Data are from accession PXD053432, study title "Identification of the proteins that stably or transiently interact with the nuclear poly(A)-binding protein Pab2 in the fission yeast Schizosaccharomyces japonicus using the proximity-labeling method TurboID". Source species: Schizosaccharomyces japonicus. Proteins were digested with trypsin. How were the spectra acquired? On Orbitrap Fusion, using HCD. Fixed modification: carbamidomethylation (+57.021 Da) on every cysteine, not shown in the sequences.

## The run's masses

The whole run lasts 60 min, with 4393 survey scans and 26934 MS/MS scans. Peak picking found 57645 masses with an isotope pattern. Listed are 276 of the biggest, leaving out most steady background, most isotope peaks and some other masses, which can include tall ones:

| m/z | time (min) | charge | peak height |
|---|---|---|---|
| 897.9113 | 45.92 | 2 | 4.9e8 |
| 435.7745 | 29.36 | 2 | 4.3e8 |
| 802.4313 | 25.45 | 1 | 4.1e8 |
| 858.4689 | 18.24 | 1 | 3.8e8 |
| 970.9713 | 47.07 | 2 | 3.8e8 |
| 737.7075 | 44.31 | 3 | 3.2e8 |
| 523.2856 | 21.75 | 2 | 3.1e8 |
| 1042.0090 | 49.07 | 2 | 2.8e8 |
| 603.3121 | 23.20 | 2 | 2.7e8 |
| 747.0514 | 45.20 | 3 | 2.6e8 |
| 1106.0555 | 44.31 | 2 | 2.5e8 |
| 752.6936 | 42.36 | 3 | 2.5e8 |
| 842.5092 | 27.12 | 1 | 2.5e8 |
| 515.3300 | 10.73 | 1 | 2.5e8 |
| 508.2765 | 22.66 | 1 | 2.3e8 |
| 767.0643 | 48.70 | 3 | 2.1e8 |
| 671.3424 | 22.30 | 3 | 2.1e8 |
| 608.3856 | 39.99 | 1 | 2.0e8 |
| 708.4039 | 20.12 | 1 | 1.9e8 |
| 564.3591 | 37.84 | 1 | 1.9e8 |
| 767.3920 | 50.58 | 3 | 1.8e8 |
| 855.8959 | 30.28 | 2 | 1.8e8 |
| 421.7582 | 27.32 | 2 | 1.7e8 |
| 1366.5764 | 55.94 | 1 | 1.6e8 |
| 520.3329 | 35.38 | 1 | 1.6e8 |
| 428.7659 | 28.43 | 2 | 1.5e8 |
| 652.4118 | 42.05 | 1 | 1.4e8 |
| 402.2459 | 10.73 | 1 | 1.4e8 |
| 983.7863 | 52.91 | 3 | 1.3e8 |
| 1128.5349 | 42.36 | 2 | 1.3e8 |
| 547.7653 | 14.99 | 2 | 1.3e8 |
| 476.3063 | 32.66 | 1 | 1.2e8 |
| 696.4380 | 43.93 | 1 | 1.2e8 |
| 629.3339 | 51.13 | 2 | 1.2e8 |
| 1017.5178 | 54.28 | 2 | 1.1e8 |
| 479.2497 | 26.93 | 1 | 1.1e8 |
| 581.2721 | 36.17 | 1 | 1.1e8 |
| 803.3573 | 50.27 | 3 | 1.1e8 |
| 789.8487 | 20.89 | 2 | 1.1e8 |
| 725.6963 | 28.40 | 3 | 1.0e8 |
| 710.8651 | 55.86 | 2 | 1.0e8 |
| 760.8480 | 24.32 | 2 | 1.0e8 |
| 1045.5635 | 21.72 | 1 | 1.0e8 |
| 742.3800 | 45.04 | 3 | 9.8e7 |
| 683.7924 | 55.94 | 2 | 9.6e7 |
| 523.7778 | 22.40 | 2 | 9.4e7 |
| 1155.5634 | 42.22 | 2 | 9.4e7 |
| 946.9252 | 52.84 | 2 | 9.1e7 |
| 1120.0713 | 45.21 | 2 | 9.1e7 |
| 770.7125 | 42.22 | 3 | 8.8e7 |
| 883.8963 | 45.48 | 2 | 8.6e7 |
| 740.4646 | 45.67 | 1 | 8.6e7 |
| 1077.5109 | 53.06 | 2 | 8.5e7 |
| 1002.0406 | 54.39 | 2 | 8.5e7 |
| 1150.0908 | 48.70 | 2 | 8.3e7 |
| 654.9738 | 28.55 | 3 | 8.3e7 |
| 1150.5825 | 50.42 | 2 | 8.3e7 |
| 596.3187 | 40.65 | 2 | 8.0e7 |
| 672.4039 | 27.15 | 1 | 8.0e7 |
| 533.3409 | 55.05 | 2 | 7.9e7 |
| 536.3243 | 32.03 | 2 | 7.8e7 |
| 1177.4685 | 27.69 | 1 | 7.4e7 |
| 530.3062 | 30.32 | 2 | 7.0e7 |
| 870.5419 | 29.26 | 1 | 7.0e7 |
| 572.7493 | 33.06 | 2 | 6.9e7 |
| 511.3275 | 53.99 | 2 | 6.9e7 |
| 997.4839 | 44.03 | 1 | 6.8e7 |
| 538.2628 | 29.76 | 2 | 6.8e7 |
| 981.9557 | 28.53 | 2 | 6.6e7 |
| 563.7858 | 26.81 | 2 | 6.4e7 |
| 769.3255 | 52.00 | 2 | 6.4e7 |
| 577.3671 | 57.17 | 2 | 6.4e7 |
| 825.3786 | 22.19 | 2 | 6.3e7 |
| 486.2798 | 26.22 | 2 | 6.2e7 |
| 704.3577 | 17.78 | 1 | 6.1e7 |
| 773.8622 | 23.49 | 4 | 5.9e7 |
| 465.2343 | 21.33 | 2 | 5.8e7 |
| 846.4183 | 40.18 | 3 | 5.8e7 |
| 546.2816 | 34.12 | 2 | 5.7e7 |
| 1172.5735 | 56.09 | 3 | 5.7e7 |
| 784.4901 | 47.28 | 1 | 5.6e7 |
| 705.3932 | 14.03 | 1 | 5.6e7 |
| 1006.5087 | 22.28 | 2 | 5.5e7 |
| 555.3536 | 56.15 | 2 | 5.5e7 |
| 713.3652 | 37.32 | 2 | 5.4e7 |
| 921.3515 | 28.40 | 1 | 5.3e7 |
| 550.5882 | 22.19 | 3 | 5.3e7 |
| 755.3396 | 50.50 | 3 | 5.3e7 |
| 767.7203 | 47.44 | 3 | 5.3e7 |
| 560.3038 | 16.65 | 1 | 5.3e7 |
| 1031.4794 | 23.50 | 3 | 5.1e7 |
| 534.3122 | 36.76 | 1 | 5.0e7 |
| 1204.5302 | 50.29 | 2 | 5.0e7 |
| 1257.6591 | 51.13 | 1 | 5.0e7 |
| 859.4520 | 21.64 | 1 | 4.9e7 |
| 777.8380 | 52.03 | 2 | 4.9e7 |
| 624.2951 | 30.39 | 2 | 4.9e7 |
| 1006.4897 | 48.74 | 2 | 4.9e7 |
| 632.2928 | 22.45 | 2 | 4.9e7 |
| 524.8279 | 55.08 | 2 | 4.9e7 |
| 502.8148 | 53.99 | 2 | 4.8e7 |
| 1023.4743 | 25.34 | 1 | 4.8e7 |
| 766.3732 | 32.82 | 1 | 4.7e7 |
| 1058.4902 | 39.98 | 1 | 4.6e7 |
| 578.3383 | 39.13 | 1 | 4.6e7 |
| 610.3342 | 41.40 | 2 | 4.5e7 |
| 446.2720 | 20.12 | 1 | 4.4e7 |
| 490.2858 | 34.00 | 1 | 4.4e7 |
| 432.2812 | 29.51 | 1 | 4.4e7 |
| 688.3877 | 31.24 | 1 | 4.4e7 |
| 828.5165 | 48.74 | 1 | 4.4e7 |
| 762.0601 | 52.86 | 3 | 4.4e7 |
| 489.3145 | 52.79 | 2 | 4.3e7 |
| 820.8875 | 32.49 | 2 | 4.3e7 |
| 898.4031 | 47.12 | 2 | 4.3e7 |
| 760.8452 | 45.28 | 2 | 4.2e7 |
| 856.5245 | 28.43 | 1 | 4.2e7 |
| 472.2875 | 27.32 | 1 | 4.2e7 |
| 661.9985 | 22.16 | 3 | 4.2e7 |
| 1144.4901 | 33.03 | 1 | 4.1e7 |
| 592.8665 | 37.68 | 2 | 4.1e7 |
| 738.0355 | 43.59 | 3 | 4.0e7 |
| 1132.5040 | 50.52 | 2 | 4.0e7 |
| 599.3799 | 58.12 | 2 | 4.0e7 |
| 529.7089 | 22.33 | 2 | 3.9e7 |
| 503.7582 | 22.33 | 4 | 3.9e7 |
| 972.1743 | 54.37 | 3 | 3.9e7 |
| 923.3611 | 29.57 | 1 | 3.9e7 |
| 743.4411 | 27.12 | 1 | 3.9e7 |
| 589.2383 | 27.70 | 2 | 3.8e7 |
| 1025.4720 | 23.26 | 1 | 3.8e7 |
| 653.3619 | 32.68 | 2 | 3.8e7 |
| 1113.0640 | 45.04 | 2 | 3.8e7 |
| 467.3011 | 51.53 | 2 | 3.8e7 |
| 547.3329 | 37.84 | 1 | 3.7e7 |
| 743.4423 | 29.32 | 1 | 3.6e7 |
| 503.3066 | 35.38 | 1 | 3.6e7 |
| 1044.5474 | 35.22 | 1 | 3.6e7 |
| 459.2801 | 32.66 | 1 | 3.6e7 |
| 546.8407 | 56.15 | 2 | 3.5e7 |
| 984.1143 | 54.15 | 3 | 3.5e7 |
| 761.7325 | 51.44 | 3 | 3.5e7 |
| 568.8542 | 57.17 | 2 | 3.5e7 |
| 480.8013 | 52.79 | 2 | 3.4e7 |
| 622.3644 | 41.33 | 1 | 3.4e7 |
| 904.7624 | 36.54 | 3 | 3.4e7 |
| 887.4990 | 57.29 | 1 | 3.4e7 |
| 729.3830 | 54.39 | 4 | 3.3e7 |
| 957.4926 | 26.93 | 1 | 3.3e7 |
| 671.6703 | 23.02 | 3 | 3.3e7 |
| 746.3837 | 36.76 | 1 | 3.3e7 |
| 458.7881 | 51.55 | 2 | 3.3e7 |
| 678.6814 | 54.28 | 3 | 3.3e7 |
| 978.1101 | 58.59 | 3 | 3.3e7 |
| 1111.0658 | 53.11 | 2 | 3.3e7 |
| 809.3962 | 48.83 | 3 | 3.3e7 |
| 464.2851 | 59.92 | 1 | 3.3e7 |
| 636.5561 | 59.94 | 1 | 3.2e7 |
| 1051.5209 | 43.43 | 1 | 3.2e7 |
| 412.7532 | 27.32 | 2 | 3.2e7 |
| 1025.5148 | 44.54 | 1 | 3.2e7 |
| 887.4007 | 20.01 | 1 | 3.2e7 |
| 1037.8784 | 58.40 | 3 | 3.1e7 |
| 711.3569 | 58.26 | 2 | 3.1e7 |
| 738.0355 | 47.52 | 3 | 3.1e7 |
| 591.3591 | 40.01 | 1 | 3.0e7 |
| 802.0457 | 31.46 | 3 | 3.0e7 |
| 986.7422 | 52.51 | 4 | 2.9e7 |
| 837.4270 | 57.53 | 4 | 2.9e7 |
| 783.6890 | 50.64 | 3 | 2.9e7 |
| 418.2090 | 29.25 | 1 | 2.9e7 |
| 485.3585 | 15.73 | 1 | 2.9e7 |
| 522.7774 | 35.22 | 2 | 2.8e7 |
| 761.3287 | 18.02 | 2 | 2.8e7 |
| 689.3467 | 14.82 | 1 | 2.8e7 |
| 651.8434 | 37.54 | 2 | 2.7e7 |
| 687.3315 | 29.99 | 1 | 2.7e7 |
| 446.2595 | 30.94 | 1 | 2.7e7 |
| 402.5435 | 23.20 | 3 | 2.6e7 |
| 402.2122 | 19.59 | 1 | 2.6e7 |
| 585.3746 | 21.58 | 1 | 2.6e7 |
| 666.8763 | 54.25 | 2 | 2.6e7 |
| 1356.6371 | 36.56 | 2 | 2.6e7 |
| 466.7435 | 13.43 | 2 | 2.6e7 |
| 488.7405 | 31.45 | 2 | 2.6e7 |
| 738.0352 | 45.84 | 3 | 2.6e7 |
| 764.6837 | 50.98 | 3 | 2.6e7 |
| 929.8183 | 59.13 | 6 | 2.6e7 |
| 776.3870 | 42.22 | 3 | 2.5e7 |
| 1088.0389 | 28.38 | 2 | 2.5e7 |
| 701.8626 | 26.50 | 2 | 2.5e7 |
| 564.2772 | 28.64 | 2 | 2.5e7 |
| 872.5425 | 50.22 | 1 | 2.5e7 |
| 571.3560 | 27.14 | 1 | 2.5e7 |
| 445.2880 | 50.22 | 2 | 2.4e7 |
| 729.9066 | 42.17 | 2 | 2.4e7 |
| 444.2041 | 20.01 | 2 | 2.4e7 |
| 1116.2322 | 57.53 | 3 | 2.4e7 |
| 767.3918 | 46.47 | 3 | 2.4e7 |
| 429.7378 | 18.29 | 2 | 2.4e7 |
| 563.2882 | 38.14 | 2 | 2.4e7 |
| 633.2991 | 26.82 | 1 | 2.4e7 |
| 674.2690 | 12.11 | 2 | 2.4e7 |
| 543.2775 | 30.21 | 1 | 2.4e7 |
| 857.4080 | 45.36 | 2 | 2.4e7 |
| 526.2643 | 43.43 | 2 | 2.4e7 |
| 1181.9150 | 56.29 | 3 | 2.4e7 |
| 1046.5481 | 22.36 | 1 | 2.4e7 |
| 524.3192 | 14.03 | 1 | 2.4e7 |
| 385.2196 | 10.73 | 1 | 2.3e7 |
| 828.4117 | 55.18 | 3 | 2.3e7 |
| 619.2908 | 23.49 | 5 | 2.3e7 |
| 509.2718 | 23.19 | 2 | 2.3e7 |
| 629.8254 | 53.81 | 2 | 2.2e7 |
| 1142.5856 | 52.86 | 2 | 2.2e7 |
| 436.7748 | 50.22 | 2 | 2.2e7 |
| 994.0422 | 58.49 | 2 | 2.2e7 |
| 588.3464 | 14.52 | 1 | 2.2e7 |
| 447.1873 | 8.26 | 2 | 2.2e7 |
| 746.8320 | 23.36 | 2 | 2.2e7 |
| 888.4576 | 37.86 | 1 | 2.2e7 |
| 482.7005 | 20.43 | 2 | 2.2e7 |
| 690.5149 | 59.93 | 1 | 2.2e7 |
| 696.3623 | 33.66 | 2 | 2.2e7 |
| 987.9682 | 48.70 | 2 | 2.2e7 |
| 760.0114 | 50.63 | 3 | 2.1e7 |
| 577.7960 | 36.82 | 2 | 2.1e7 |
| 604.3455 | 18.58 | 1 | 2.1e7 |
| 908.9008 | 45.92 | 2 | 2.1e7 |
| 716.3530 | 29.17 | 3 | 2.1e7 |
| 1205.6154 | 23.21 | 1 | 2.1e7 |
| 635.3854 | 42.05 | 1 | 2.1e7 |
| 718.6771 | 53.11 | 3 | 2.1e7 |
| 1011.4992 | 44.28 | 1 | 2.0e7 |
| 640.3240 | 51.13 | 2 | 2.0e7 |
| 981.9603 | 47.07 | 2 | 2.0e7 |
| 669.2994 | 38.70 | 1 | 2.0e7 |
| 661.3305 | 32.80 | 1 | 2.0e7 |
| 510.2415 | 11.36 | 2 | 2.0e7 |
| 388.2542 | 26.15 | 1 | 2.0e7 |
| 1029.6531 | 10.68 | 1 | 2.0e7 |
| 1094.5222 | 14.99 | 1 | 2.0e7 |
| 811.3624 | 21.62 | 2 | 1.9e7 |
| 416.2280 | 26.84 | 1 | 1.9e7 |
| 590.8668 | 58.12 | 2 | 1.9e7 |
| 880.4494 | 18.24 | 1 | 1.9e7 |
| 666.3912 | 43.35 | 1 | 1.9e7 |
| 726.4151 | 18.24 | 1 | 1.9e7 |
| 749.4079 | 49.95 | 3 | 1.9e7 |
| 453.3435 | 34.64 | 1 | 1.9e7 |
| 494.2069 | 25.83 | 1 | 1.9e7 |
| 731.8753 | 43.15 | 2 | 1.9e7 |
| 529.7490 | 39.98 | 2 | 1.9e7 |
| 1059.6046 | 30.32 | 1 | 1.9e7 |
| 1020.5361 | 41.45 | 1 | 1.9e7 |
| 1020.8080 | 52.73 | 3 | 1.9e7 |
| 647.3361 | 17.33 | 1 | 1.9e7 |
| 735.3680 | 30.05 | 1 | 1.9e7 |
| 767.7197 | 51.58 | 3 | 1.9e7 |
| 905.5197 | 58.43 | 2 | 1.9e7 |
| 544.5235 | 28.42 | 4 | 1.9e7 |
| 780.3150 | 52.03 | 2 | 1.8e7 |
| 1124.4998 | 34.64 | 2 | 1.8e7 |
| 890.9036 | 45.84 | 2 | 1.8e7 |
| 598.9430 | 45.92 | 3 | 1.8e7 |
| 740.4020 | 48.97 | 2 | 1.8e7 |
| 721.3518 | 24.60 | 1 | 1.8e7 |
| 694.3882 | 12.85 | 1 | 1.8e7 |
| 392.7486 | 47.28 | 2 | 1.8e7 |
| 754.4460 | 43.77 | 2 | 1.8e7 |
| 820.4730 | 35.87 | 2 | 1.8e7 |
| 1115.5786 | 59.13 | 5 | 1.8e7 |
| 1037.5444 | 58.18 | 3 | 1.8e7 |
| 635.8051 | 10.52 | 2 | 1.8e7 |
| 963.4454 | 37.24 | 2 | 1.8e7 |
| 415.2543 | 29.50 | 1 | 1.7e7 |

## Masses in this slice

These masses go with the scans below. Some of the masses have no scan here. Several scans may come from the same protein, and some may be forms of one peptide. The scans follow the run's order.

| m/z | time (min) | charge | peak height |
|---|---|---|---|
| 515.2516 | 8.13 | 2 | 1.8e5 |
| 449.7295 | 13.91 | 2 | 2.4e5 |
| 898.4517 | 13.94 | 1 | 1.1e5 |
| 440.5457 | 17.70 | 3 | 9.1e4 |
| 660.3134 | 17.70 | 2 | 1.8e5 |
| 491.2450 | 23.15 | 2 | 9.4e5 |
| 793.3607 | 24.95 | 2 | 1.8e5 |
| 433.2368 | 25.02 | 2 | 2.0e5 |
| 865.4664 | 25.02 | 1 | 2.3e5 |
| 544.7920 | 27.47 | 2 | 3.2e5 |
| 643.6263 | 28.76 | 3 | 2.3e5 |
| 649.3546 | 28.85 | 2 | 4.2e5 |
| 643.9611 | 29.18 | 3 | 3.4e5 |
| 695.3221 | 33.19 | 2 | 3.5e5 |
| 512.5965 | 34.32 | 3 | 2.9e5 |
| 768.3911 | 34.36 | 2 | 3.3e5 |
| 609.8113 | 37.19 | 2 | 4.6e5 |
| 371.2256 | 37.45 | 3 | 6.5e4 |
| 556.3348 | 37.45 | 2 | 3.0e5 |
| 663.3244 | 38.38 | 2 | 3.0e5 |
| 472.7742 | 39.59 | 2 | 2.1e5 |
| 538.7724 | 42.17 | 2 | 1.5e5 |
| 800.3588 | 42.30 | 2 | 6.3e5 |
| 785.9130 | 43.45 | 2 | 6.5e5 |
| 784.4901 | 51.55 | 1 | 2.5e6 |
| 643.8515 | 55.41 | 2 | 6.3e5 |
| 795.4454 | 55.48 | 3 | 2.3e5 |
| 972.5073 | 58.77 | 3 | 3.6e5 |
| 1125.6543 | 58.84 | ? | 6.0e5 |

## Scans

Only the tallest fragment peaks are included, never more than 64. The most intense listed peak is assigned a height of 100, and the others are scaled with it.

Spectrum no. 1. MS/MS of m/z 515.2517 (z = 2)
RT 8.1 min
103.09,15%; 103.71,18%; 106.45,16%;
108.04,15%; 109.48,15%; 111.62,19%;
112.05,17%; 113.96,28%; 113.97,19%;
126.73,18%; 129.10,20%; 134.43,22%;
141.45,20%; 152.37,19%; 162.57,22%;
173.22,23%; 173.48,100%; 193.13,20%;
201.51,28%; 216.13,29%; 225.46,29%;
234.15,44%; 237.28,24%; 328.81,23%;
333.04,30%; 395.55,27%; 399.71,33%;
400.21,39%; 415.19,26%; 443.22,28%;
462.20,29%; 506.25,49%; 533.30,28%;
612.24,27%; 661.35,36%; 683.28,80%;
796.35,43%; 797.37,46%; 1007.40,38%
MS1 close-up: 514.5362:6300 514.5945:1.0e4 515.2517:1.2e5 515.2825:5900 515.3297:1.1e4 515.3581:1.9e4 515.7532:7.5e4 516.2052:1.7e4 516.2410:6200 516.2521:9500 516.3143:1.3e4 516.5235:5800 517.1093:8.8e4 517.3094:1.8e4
Annotated peaks: y2 234.15; y5 533.30; y6 661.35; y7^2+ 399.71; y8^2+ 443.22; b6 612.24; b7 683.28; b8 796.35; y1-18 129.10; y2-18 216.13; prec-18^2+ 506.25
First choice: SGSHQDAISK
Assignment confidence: high
From: 2-isopropylmalate synthase (leu3, B6K1B6)

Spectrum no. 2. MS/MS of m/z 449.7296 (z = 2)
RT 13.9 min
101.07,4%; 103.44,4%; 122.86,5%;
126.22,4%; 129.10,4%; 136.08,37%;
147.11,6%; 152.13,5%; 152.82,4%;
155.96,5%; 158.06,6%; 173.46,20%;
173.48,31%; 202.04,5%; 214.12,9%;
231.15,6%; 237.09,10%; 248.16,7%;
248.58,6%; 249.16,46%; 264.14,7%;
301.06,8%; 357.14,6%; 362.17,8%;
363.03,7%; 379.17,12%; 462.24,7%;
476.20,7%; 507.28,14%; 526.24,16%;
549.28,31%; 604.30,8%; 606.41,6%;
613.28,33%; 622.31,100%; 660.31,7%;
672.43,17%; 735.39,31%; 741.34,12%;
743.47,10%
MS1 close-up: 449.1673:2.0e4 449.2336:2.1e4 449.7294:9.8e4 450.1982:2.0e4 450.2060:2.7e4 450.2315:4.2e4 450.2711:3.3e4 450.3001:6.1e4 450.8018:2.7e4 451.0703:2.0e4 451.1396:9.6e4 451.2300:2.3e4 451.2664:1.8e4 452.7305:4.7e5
Annotated peaks: y1 147.11; y2 248.16; y5 507.28; y6 622.31; y7 735.39; y1-18 129.10; y6-18 604.30; a2 249.16; imm Y 136.08
First choice: YIDTSATK
Assignment confidence: fairly high
From: 4-aminobutyrate aminotransferase (uga1, B6K481)

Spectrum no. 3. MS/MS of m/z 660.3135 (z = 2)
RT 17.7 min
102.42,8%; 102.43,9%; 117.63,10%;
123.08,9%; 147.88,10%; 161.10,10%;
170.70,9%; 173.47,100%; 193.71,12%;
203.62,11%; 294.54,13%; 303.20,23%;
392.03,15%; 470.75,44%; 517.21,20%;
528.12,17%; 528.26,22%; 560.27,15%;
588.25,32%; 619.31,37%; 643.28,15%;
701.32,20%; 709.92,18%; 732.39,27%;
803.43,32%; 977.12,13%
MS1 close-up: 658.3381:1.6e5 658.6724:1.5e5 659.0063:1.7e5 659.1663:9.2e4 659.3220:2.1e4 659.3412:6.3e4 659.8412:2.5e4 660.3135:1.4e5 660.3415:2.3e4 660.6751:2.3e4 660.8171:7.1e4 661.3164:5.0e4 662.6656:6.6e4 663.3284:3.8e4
Annotated peaks: y3 303.20; y7 619.31; y8 732.39; y9 803.43; y10^2+ 470.75; b4 517.21; b5 588.25; b6 701.32
First choice: YSEHAIGSGN[Deamidated]GVK
Assignment confidence: medium
From: 2-isopropylmalate synthase (leu3, B6K1B6), if the peptide is right

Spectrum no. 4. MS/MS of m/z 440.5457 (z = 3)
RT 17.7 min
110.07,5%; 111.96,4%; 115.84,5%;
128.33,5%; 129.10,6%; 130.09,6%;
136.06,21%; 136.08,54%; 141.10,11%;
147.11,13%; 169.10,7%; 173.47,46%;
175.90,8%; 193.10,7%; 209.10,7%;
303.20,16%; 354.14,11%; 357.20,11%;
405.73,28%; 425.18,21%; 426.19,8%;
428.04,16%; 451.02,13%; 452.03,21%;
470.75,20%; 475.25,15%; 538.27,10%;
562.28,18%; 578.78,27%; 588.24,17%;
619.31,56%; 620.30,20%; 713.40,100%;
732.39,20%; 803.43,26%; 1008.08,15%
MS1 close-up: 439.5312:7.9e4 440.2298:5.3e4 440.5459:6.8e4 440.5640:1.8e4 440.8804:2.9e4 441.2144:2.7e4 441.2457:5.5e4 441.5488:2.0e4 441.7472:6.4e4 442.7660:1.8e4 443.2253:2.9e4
Annotated peaks: y1 147.11; y3 303.20; y5 475.25; y6 562.28; y7 619.31; y8 732.39; y9 803.43; y10^2+ 470.75; y12^2+ 578.78; b5 588.24; y1-18 129.10; y1-17 130.09; int(HA) 209.10; int(SEH) 354.14; int(SEHA) 425.18; imm H 110.07; imm Y 136.08
First choice: YSEHAIGSGN[Deamidated]GVK
Assignment confidence: high
From: 2-isopropylmalate synthase (leu3, B6K1B6)

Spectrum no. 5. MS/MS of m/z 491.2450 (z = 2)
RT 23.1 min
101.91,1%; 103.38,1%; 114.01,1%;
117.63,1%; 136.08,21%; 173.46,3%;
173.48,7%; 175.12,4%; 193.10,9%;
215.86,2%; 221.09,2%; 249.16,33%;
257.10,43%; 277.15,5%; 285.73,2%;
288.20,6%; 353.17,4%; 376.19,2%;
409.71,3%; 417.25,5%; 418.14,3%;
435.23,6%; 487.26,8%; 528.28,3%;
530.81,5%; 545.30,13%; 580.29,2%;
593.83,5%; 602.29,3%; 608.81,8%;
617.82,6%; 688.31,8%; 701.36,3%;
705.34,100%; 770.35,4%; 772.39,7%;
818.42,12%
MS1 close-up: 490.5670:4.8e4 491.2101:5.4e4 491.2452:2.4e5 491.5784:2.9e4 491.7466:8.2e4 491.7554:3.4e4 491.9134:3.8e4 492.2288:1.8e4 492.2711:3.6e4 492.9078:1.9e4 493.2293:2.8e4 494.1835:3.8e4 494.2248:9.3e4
Annotated peaks: y1 175.12; y2 288.20; y3 417.25; y4 545.30; y5 705.34; y5^2+ 353.17; y6 818.42; y6^2+ 409.71; b2 277.15; y4-17 528.28; y5-17 688.31; a2 249.16; int(CQE) 418.14; imm Y 136.08
First choice: YICQEIR
Assignment confidence: high
From: 4-aminobutyrate aminotransferase (uga1, B6K481)

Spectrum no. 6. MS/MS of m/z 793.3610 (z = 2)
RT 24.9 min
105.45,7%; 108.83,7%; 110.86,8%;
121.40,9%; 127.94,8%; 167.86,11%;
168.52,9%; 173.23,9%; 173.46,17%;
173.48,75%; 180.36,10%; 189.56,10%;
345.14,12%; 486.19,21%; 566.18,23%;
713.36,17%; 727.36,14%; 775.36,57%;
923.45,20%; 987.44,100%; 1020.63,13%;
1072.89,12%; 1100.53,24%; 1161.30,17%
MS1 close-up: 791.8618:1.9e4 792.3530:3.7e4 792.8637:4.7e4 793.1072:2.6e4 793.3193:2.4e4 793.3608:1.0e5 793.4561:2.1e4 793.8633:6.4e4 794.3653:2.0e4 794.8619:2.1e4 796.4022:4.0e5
Annotated peaks: y7 775.36; y9 987.44; y10 1100.53; b5 486.19; y9-64 923.45
First choice: DGNQALPDPM[Oxidation]TGPEK
Assignment confidence: low
From: 2-isopropylmalate synthase (leu3, B6K1B6), if the peptide is right

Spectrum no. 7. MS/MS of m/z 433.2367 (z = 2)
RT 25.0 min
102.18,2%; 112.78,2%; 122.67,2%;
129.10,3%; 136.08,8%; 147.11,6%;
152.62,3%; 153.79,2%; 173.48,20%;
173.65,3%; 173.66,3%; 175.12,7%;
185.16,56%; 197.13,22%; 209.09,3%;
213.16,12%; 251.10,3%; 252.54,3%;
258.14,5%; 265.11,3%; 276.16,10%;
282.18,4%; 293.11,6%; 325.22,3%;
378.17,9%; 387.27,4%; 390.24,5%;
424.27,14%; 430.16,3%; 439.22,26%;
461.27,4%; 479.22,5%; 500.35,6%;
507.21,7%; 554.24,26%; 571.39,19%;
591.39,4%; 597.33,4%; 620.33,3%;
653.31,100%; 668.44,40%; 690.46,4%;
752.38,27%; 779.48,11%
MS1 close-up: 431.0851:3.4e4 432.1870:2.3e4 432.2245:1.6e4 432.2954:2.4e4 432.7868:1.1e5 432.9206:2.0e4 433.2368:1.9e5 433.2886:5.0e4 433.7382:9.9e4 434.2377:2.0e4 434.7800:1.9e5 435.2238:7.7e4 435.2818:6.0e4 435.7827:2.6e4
Annotated peaks: y1 147.11; y2 276.16; y3 439.22; y4 554.24; y5 653.31; y6 752.38; b2 213.16; y1-18 129.10; y2-18 258.14; a2 185.16; int(YE) 293.11; int(VDY) 378.17; int(VDYE) 507.21; imm Y 136.08
First choice: LVVDYEK
Assignment confidence: high
From: 4-aminobutyrate aminotransferase (uga1, B6K481)

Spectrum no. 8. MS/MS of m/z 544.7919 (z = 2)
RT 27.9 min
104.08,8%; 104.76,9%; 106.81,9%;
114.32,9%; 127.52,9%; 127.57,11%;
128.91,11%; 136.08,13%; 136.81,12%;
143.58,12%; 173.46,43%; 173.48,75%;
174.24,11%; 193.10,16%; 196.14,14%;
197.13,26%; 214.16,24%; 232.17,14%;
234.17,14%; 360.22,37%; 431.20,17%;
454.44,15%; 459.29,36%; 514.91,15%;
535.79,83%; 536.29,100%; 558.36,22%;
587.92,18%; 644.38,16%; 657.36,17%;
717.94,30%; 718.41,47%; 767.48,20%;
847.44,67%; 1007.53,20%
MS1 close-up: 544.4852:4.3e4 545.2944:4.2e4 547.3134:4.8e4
Annotated peaks: y3 360.22; y4 459.29; y5 558.36; y7 847.44; a2 214.16; prec-18^2+ 535.79; prec-17^2+ 536.29
First choice: QIECVVNVK
Assignment confidence: medium
From: 2-isopropylmalate synthase (leu3, B6K1B6), if the peptide is right

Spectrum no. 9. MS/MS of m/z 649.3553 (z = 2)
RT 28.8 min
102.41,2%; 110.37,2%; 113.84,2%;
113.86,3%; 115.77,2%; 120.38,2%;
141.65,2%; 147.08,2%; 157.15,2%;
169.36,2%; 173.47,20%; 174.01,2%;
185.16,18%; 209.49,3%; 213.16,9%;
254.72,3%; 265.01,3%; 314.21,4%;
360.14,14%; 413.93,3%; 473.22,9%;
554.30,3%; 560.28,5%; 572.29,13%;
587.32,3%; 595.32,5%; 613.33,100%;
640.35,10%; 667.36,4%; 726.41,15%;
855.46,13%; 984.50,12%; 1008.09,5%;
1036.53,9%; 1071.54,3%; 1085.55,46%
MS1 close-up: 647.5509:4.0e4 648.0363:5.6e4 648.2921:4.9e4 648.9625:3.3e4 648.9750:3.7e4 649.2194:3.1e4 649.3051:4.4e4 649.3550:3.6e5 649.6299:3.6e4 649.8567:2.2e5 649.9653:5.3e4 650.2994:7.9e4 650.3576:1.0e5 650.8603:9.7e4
Annotated peaks: y6 613.33; y7 726.41; y8 855.46; y9 984.50; y10 1085.55; b2 213.16; b3 314.21; b5 572.29; y6-18 595.32; b6-18 667.36; a2 185.16; prec-18^2+ 640.35; int(TEE) 360.14; int(TEEI) 473.22
First choice: IVTEEIPGPQSK
Assignment confidence: fairly high
From: 4-aminobutyrate aminotransferase (uga1, B6K481)

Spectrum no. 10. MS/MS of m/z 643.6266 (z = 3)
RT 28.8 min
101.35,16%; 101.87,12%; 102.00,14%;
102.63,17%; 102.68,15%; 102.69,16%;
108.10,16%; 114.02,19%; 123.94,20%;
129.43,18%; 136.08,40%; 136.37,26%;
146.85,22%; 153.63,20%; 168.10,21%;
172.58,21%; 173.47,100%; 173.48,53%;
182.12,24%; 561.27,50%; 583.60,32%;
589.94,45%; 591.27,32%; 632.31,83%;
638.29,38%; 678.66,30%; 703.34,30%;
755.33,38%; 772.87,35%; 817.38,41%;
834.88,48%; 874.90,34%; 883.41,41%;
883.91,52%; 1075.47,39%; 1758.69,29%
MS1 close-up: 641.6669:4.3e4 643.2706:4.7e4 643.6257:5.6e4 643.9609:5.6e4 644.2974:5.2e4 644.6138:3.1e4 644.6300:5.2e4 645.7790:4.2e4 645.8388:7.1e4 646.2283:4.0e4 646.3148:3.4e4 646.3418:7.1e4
Annotated peaks: y4 561.27; y5 632.31; y6 703.34; y7 817.38; y9 1075.47; y14^2+ 834.88; y15^2+ 883.41; b6 755.33; y15-17^2+ 874.90; imm Y 136.08; y15^2+ isotope 883.91
First choice: YPLEDHVEENAAEEQR
Assignment confidence: high
From: 4-aminobutyrate aminotransferase (uga1, B6K481)

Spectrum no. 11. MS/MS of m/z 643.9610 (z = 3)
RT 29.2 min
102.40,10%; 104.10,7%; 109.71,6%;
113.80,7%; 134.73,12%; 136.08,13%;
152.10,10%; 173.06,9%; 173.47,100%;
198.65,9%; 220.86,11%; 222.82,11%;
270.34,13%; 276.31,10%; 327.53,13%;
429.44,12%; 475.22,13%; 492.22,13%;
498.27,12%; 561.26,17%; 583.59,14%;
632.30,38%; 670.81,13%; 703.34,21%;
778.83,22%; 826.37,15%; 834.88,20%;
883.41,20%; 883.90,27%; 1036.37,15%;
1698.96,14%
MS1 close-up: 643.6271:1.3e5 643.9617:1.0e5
Annotated peaks: y4 561.26; y5 632.30; y6 703.34; y14^2+ 834.88; y15^2+ 883.41; b8^2+ 492.22; y14-17^2+ 826.37; imm Y 136.08
First choice: YPLEDHVEENAAEEQR via the M+1 peak
Assignment confidence: fairly high
From: 4-aminobutyrate aminotransferase (uga1, B6K481)

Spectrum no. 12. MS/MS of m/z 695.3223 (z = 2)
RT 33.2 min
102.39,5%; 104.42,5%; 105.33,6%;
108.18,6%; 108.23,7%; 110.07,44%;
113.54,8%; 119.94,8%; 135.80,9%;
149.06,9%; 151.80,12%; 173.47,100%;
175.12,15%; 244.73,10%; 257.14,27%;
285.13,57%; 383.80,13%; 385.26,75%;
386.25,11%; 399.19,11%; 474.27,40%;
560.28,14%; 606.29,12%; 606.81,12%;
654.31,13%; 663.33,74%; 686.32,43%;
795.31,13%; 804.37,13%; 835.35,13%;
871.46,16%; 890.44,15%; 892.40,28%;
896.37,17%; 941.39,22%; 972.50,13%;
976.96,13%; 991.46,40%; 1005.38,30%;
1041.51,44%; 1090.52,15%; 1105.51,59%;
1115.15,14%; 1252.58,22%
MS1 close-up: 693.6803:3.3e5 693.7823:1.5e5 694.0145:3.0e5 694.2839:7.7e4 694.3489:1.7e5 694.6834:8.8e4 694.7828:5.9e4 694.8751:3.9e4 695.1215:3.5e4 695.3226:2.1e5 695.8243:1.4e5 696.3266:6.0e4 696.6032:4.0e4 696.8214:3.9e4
Annotated peaks: y1 175.12; y3 385.26; y8 991.46; y9 1105.51; y10 1252.58; b2 285.13; b8 1005.38; y9-64 1041.51; b8-64 941.39; a2 257.14; prec-64^2+ 663.33; prec-18^2+ 686.32; imm H 110.07
First choice: HFNTWM[Oxidation]GDPIR
Assignment confidence: high
From: 4-aminobutyrate aminotransferase (uga1, B6K481)

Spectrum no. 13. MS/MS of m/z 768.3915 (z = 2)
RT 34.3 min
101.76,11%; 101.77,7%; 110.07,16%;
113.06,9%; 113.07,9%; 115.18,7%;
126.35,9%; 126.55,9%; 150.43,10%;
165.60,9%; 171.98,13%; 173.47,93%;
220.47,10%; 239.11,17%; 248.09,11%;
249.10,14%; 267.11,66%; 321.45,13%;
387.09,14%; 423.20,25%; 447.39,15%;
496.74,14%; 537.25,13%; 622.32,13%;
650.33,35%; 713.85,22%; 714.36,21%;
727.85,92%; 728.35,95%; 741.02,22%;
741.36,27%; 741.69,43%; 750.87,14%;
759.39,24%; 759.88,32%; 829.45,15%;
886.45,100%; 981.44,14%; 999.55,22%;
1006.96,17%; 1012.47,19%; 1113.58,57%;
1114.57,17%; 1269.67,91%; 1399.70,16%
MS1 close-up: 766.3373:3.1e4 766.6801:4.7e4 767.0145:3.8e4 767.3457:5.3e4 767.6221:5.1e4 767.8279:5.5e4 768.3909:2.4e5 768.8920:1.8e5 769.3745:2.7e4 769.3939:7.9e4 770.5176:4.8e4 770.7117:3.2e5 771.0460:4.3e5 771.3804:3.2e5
Annotated peaks: y9 886.45; y10 999.55; y11 1113.58; y13 1269.67; b2 267.11; b4 423.20; b5 537.25; b6 650.33; b10 981.44; b2-18 249.10; a2 239.11; prec-18^2+ 759.39; prec-17^2+ 759.88; imm H 110.07
First choice: HEGVNIGGCGPIGIR
Assignment confidence: fairly high
From: 4-aminobutyrate aminotransferase (uga1, B6K481)

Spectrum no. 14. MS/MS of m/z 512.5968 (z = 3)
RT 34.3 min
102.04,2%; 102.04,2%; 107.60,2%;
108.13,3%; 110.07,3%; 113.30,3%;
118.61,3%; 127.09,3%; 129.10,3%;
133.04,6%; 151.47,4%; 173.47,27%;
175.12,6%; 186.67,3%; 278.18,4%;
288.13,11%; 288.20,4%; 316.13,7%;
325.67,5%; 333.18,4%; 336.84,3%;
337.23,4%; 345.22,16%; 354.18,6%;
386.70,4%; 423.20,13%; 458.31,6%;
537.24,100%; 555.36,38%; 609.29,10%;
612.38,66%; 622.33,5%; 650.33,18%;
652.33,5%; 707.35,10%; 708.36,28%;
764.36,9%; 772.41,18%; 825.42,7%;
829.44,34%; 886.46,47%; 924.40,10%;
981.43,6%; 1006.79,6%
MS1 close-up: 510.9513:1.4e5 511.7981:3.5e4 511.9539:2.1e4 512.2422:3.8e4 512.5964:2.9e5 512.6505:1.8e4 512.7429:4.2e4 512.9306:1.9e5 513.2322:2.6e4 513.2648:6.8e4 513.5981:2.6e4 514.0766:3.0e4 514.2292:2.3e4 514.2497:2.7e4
Same neutral mass as scan 13, at another charge and at about the same time. The peaks in common include scan 13's b4, b5, b6, b10 and y9.
Annotated peaks: y1 175.12; y2 288.20; y3 345.22; y4 458.31; y5 555.36; y5^2+ 278.18; y6 612.38; y7 772.41; y8 829.44; y9 886.46; b4 423.20; b5 537.24; b6 650.33; b6^2+ 325.67; b7 707.35; b7^2+ 354.18; b8 764.36; b9 924.40; b10 981.43; a6 622.33; imm H 110.07; imm C(cam) 133.04
First choice: HEGVNIGGCGPIGIR
Assignment confidence: high
From: 4-aminobutyrate aminotransferase (uga1, B6K481)

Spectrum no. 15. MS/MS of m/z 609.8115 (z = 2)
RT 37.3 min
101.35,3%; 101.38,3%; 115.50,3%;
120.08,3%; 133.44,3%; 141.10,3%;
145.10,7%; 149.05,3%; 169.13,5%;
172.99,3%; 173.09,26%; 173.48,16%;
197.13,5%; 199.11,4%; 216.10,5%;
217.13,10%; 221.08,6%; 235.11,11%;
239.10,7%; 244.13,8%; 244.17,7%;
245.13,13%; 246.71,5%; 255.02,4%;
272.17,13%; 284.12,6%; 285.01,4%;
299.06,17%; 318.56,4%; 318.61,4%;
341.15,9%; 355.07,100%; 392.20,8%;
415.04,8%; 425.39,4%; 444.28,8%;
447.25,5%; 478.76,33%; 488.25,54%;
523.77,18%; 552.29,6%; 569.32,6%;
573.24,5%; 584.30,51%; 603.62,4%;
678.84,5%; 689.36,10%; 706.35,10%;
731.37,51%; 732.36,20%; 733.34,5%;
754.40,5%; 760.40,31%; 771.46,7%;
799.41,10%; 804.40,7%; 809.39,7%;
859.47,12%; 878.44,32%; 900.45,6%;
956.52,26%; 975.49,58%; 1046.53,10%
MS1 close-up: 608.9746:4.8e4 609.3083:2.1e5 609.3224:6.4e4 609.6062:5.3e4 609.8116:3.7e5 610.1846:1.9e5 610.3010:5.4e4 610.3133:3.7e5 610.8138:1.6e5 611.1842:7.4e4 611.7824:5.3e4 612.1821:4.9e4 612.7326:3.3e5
Annotated peaks: y2 244.17; y5 584.30; y6 731.37; y7 878.44; y8 975.49; y9 1046.53; y9^2+ 523.77; b2 173.09; b3 244.13; b5 488.25; a2 145.10; int(PF-28) 217.13; int(PF) 245.13; int(PNE) 341.15; int(PFF) 392.20; imm F 120.08
First choice: TAAPFFPNEPK
Assignment confidence: high
From: 4-aminobutyrate aminotransferase (uga1, B6K481)

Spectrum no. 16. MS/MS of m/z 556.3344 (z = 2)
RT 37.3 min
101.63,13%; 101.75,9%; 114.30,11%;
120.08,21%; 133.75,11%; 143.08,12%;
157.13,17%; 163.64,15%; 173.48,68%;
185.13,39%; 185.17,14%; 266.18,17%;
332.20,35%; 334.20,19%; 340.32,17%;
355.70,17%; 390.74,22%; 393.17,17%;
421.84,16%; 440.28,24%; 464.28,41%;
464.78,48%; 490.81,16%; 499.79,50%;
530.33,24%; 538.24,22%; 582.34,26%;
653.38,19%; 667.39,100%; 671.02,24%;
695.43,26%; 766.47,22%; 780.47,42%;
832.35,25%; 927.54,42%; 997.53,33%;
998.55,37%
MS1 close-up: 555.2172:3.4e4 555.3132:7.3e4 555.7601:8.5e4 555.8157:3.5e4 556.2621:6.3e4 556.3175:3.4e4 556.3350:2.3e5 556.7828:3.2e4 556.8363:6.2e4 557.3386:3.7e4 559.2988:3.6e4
Annotated peaks: y5 530.33; y6 667.39; y6^2+ 334.20; y7 780.47; y7^2+ 390.74; y8 927.54; y8^2+ 464.28; y9^2+ 499.79; b2 185.13; b3 332.20; b5 582.34; b6 695.43; b7 766.47; a2 157.13; int(AA) 143.08; imm F 120.08; y8^2+ isotope 464.78
First choice: IAFIHLAAQK
Assignment confidence: high
From: 4-aminobutyrate aminotransferase (uga1, B6K481)

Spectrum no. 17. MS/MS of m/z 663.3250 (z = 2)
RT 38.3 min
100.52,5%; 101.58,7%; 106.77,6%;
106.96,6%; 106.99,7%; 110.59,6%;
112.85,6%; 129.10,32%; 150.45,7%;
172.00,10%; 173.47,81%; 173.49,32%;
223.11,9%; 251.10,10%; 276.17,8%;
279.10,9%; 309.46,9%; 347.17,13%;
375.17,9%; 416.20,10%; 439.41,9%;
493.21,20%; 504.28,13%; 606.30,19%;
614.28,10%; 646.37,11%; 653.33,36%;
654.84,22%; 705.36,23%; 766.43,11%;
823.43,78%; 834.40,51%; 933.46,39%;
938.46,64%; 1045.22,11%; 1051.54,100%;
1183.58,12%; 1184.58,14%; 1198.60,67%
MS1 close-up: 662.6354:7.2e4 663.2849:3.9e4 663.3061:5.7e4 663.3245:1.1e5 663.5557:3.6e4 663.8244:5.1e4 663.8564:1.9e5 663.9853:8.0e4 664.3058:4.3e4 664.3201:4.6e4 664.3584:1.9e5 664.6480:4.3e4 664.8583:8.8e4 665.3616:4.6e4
Annotated peaks: y4 493.21; y5 606.30; y6 705.36; y7 834.40; y8 933.46; y1-18 129.10; b4-18 375.17
First choice: AASYVEVLCEGK
Assignment confidence: high
From: 2-isopropylmalate synthase (leu3, B6K1B6)
Looks chimeric with: KFLDGIYVSER/2 at m/z 663.86, with b2 276.17; b4 504.28; y5 653.33; y7 823.43; y8 938.46; y9 1051.54; y10 1198.60

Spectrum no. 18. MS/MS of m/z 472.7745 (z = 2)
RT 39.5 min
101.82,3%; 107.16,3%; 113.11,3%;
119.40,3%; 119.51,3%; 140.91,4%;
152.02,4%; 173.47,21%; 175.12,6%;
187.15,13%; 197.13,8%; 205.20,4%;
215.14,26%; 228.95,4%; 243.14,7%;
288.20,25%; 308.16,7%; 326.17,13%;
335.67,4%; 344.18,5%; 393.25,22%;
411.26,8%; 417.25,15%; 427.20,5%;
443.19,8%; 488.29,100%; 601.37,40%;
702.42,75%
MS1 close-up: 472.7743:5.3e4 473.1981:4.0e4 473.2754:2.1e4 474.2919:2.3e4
Annotated peaks: y1 175.12; y2 288.20; y3 417.25; y4 488.29; y5 601.37; y6 702.42; b2 243.14; b3 344.18; b3-18 326.17; a2 215.14
First choice: ELTIAELR
Assignment confidence: high
From: 2-isopropylmalate synthase (leu3, B6K1B6)

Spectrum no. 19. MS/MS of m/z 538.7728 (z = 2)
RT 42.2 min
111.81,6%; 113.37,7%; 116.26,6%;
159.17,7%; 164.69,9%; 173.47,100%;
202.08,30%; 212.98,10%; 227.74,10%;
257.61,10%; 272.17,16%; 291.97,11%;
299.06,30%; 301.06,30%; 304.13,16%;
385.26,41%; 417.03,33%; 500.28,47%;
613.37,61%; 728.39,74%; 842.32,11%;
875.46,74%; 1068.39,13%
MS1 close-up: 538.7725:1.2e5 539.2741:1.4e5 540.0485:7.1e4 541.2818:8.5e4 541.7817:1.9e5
Annotated peaks: y2 272.17; y3 385.26; y4 500.28; y5 613.37; y6 728.39; y7 875.46; b2 202.08
First choice: SNFDLDLPR
Assignment confidence: high
From: 2-isopropylmalate synthase (leu3, B6K1B6)

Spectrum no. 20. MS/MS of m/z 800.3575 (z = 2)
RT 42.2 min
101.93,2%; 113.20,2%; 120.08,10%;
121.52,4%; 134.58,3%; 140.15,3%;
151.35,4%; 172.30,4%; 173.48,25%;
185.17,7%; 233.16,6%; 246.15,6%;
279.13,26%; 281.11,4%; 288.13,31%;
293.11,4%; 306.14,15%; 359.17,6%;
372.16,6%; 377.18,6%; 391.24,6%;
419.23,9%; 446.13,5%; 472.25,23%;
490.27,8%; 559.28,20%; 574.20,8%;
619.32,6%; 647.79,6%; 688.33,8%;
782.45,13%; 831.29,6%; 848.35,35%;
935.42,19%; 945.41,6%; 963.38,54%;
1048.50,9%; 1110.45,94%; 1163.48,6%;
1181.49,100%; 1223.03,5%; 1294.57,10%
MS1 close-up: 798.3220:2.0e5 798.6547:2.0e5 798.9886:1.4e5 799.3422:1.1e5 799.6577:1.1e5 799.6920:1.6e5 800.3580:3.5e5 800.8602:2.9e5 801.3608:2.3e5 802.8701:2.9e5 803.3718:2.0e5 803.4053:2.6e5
Annotated peaks: y2 246.15; y4 472.25; y5 559.28; y6 688.33; y7 848.35; y8 963.38; y9 1110.45; y10 1181.49; y11 1294.57; y11^2+ 647.79; b3 306.14; b4 419.23; b5 490.27; y10-18 1163.48; b3-18 288.13; b6-18 619.32; a4 391.24; imm F 120.08
First choice: GTFIAFDCESPEAR
Assignment confidence: high
From: 4-aminobutyrate aminotransferase (uga1, B6K481)

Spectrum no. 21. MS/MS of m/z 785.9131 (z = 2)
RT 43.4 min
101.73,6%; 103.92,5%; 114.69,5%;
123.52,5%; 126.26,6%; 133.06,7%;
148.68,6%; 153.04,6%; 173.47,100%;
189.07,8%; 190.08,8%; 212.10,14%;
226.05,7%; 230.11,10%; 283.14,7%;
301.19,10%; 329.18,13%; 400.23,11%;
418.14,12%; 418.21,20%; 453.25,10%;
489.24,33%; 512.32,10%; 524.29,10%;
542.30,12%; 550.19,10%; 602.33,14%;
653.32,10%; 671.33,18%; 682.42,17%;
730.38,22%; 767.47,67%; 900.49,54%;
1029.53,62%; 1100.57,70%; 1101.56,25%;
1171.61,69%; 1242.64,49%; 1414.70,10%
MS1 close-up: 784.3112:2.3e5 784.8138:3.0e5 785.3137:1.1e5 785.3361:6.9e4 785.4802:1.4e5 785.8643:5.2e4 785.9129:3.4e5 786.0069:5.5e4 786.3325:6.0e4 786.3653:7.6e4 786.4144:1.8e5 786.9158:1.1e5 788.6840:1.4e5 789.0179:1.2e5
Annotated peaks: y4 418.21; y5 489.24; y6 602.33; y7 730.38; y9 900.49; y10 1029.53; y11 1100.57; y12 1171.61; y13 1242.64; b3 230.11; b4 329.18; b5 400.23; b7 542.30; b8 671.33; b3-18 212.10; b6-18 453.25; b7-18 524.29; b8-18 653.32; a4 301.19
First choice: GTAVAAAELGQLAGADR
Assignment confidence: high
From: 2-isopropylmalate synthase (leu3, B6K1B6)

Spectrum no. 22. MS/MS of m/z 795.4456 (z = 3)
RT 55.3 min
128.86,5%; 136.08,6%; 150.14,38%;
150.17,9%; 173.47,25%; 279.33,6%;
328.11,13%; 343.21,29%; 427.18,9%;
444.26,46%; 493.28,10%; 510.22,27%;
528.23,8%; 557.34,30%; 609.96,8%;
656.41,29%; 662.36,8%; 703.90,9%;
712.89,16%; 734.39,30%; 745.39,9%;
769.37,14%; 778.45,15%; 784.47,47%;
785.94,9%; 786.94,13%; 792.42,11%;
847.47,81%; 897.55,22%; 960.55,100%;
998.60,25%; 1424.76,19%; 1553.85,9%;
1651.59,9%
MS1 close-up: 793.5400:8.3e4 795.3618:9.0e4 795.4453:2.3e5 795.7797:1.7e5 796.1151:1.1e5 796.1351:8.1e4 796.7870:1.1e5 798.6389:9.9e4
Annotated peaks: y3 343.21; y4 444.26; y5 557.34; y6 656.41; y7 784.47; y8 897.55; y9 998.60; y13^2+ 712.89; b4 493.28; b7 734.39; b8 847.47; b9 960.55; int(PDD) 328.11; int(PDDV) 427.18; int(PDDVT) 528.23
First choice: HLIESPGLIPDDVTIQVLTPAR
Assignment confidence: high
From: 2-isopropylmalate synthase (leu3, B6K1B6)

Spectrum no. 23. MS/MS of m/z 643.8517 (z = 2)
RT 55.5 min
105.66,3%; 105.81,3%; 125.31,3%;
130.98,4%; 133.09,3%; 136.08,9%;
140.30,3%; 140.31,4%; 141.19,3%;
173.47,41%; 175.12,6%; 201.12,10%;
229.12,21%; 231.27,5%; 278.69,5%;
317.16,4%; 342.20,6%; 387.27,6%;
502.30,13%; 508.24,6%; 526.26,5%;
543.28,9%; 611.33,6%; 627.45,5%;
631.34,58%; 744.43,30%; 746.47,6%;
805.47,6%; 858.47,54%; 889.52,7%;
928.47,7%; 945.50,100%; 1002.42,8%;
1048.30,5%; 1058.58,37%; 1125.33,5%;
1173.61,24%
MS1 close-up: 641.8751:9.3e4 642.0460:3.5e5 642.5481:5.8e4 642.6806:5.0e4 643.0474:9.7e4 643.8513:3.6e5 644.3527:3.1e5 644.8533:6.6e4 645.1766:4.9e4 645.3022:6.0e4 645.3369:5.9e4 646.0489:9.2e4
Annotated peaks: y1 175.12; y3 387.27; y4 502.30; y5 631.34; y6 744.43; y7 858.47; y8 945.50; y9 1058.58; y10 1173.61; b2 229.12; b3 342.20; b5 543.28; y8-17 928.47; a2 201.12
First choice: IDLSNLEDVIR
Assignment confidence: high
From: 2-isopropylmalate synthase (leu3, B6K1B6)

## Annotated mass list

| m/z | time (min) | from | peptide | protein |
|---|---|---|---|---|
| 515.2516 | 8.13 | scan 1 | SGSHQDAISK | leu3 |
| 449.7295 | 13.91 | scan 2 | YIDTSATK | uga1 |
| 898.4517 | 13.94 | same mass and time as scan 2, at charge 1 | YIDTSATK | uga1 |
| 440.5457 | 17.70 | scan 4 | YSEHAIGSGN[Deamidated]GVK | leu3 |
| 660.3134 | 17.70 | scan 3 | YSEHAIGSGN[Deamidated]GVK (uncertain) | leu3, if the peptide is right |
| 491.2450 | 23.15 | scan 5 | YICQEIR | uga1 |
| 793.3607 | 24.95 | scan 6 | DGNQALPDPM[Oxidation]TGPEK (uncertain) | leu3, if the peptide is right |
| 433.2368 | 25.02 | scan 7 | LVVDYEK | uga1 |
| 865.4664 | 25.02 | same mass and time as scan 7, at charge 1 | LVVDYEK | uga1 |
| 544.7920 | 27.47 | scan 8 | QIECVVNVK (uncertain) | leu3, if the peptide is right |
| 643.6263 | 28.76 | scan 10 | YPLEDHVEENAAEEQR | uga1 |
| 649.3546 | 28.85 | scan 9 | IVTEEIPGPQSK | uga1 |
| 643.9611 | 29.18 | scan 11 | YPLEDHVEENAAEEQR via the M+1 peak | uga1 |
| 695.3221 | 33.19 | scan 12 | HFNTWM[Oxidation]GDPIR | uga1 |
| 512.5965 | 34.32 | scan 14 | HEGVNIGGCGPIGIR | uga1 |
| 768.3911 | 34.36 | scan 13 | HEGVNIGGCGPIGIR | uga1 |
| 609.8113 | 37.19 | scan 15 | TAAPFFPNEPK | uga1 |
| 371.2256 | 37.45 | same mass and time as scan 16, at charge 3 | IAFIHLAAQK | uga1 |
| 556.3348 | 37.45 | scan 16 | IAFIHLAAQK | uga1 |
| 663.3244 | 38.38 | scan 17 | AASYVEVLCEGK | leu3 |
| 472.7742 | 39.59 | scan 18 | ELTIAELR | leu3 |
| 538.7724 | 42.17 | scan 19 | SNFDLDLPR | leu3 |
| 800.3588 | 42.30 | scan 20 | GTFIAFDCESPEAR | uga1 |
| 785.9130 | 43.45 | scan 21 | GTAVAAAELGQLAGADR | leu3 |
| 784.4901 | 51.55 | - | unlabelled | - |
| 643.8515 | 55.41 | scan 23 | IDLSNLEDVIR | leu3 |
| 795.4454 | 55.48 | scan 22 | HLIESPGLIPDDVTIQVLTPAR | leu3 |
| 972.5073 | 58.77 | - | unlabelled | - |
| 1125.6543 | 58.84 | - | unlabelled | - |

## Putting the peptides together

- Scans 1, 4, 17, 18, 19, 21, 22 and 23: 8 peptides of 2-isopropylmalate synthase (leu3, B6K1B6). These scans cover residues 100-121, 266-282, 315-325, 351-360, 412-420, 440-447 and 525-549 of its 581 residues. Scans 3, 6 and 8 may belong here too.
- Scans 2, 5, 7, 9, 10, 11, 12, 13, 14, 15, 16 and 20: 10 peptides of 4-aminobutyrate aminotransferase (uga1, B6K481). These scans cover residues 2-12, 16-27, 36-50, 145-154, 224-239, 347-357, 363-369, 408-421 and 430-444 of its 469 residues.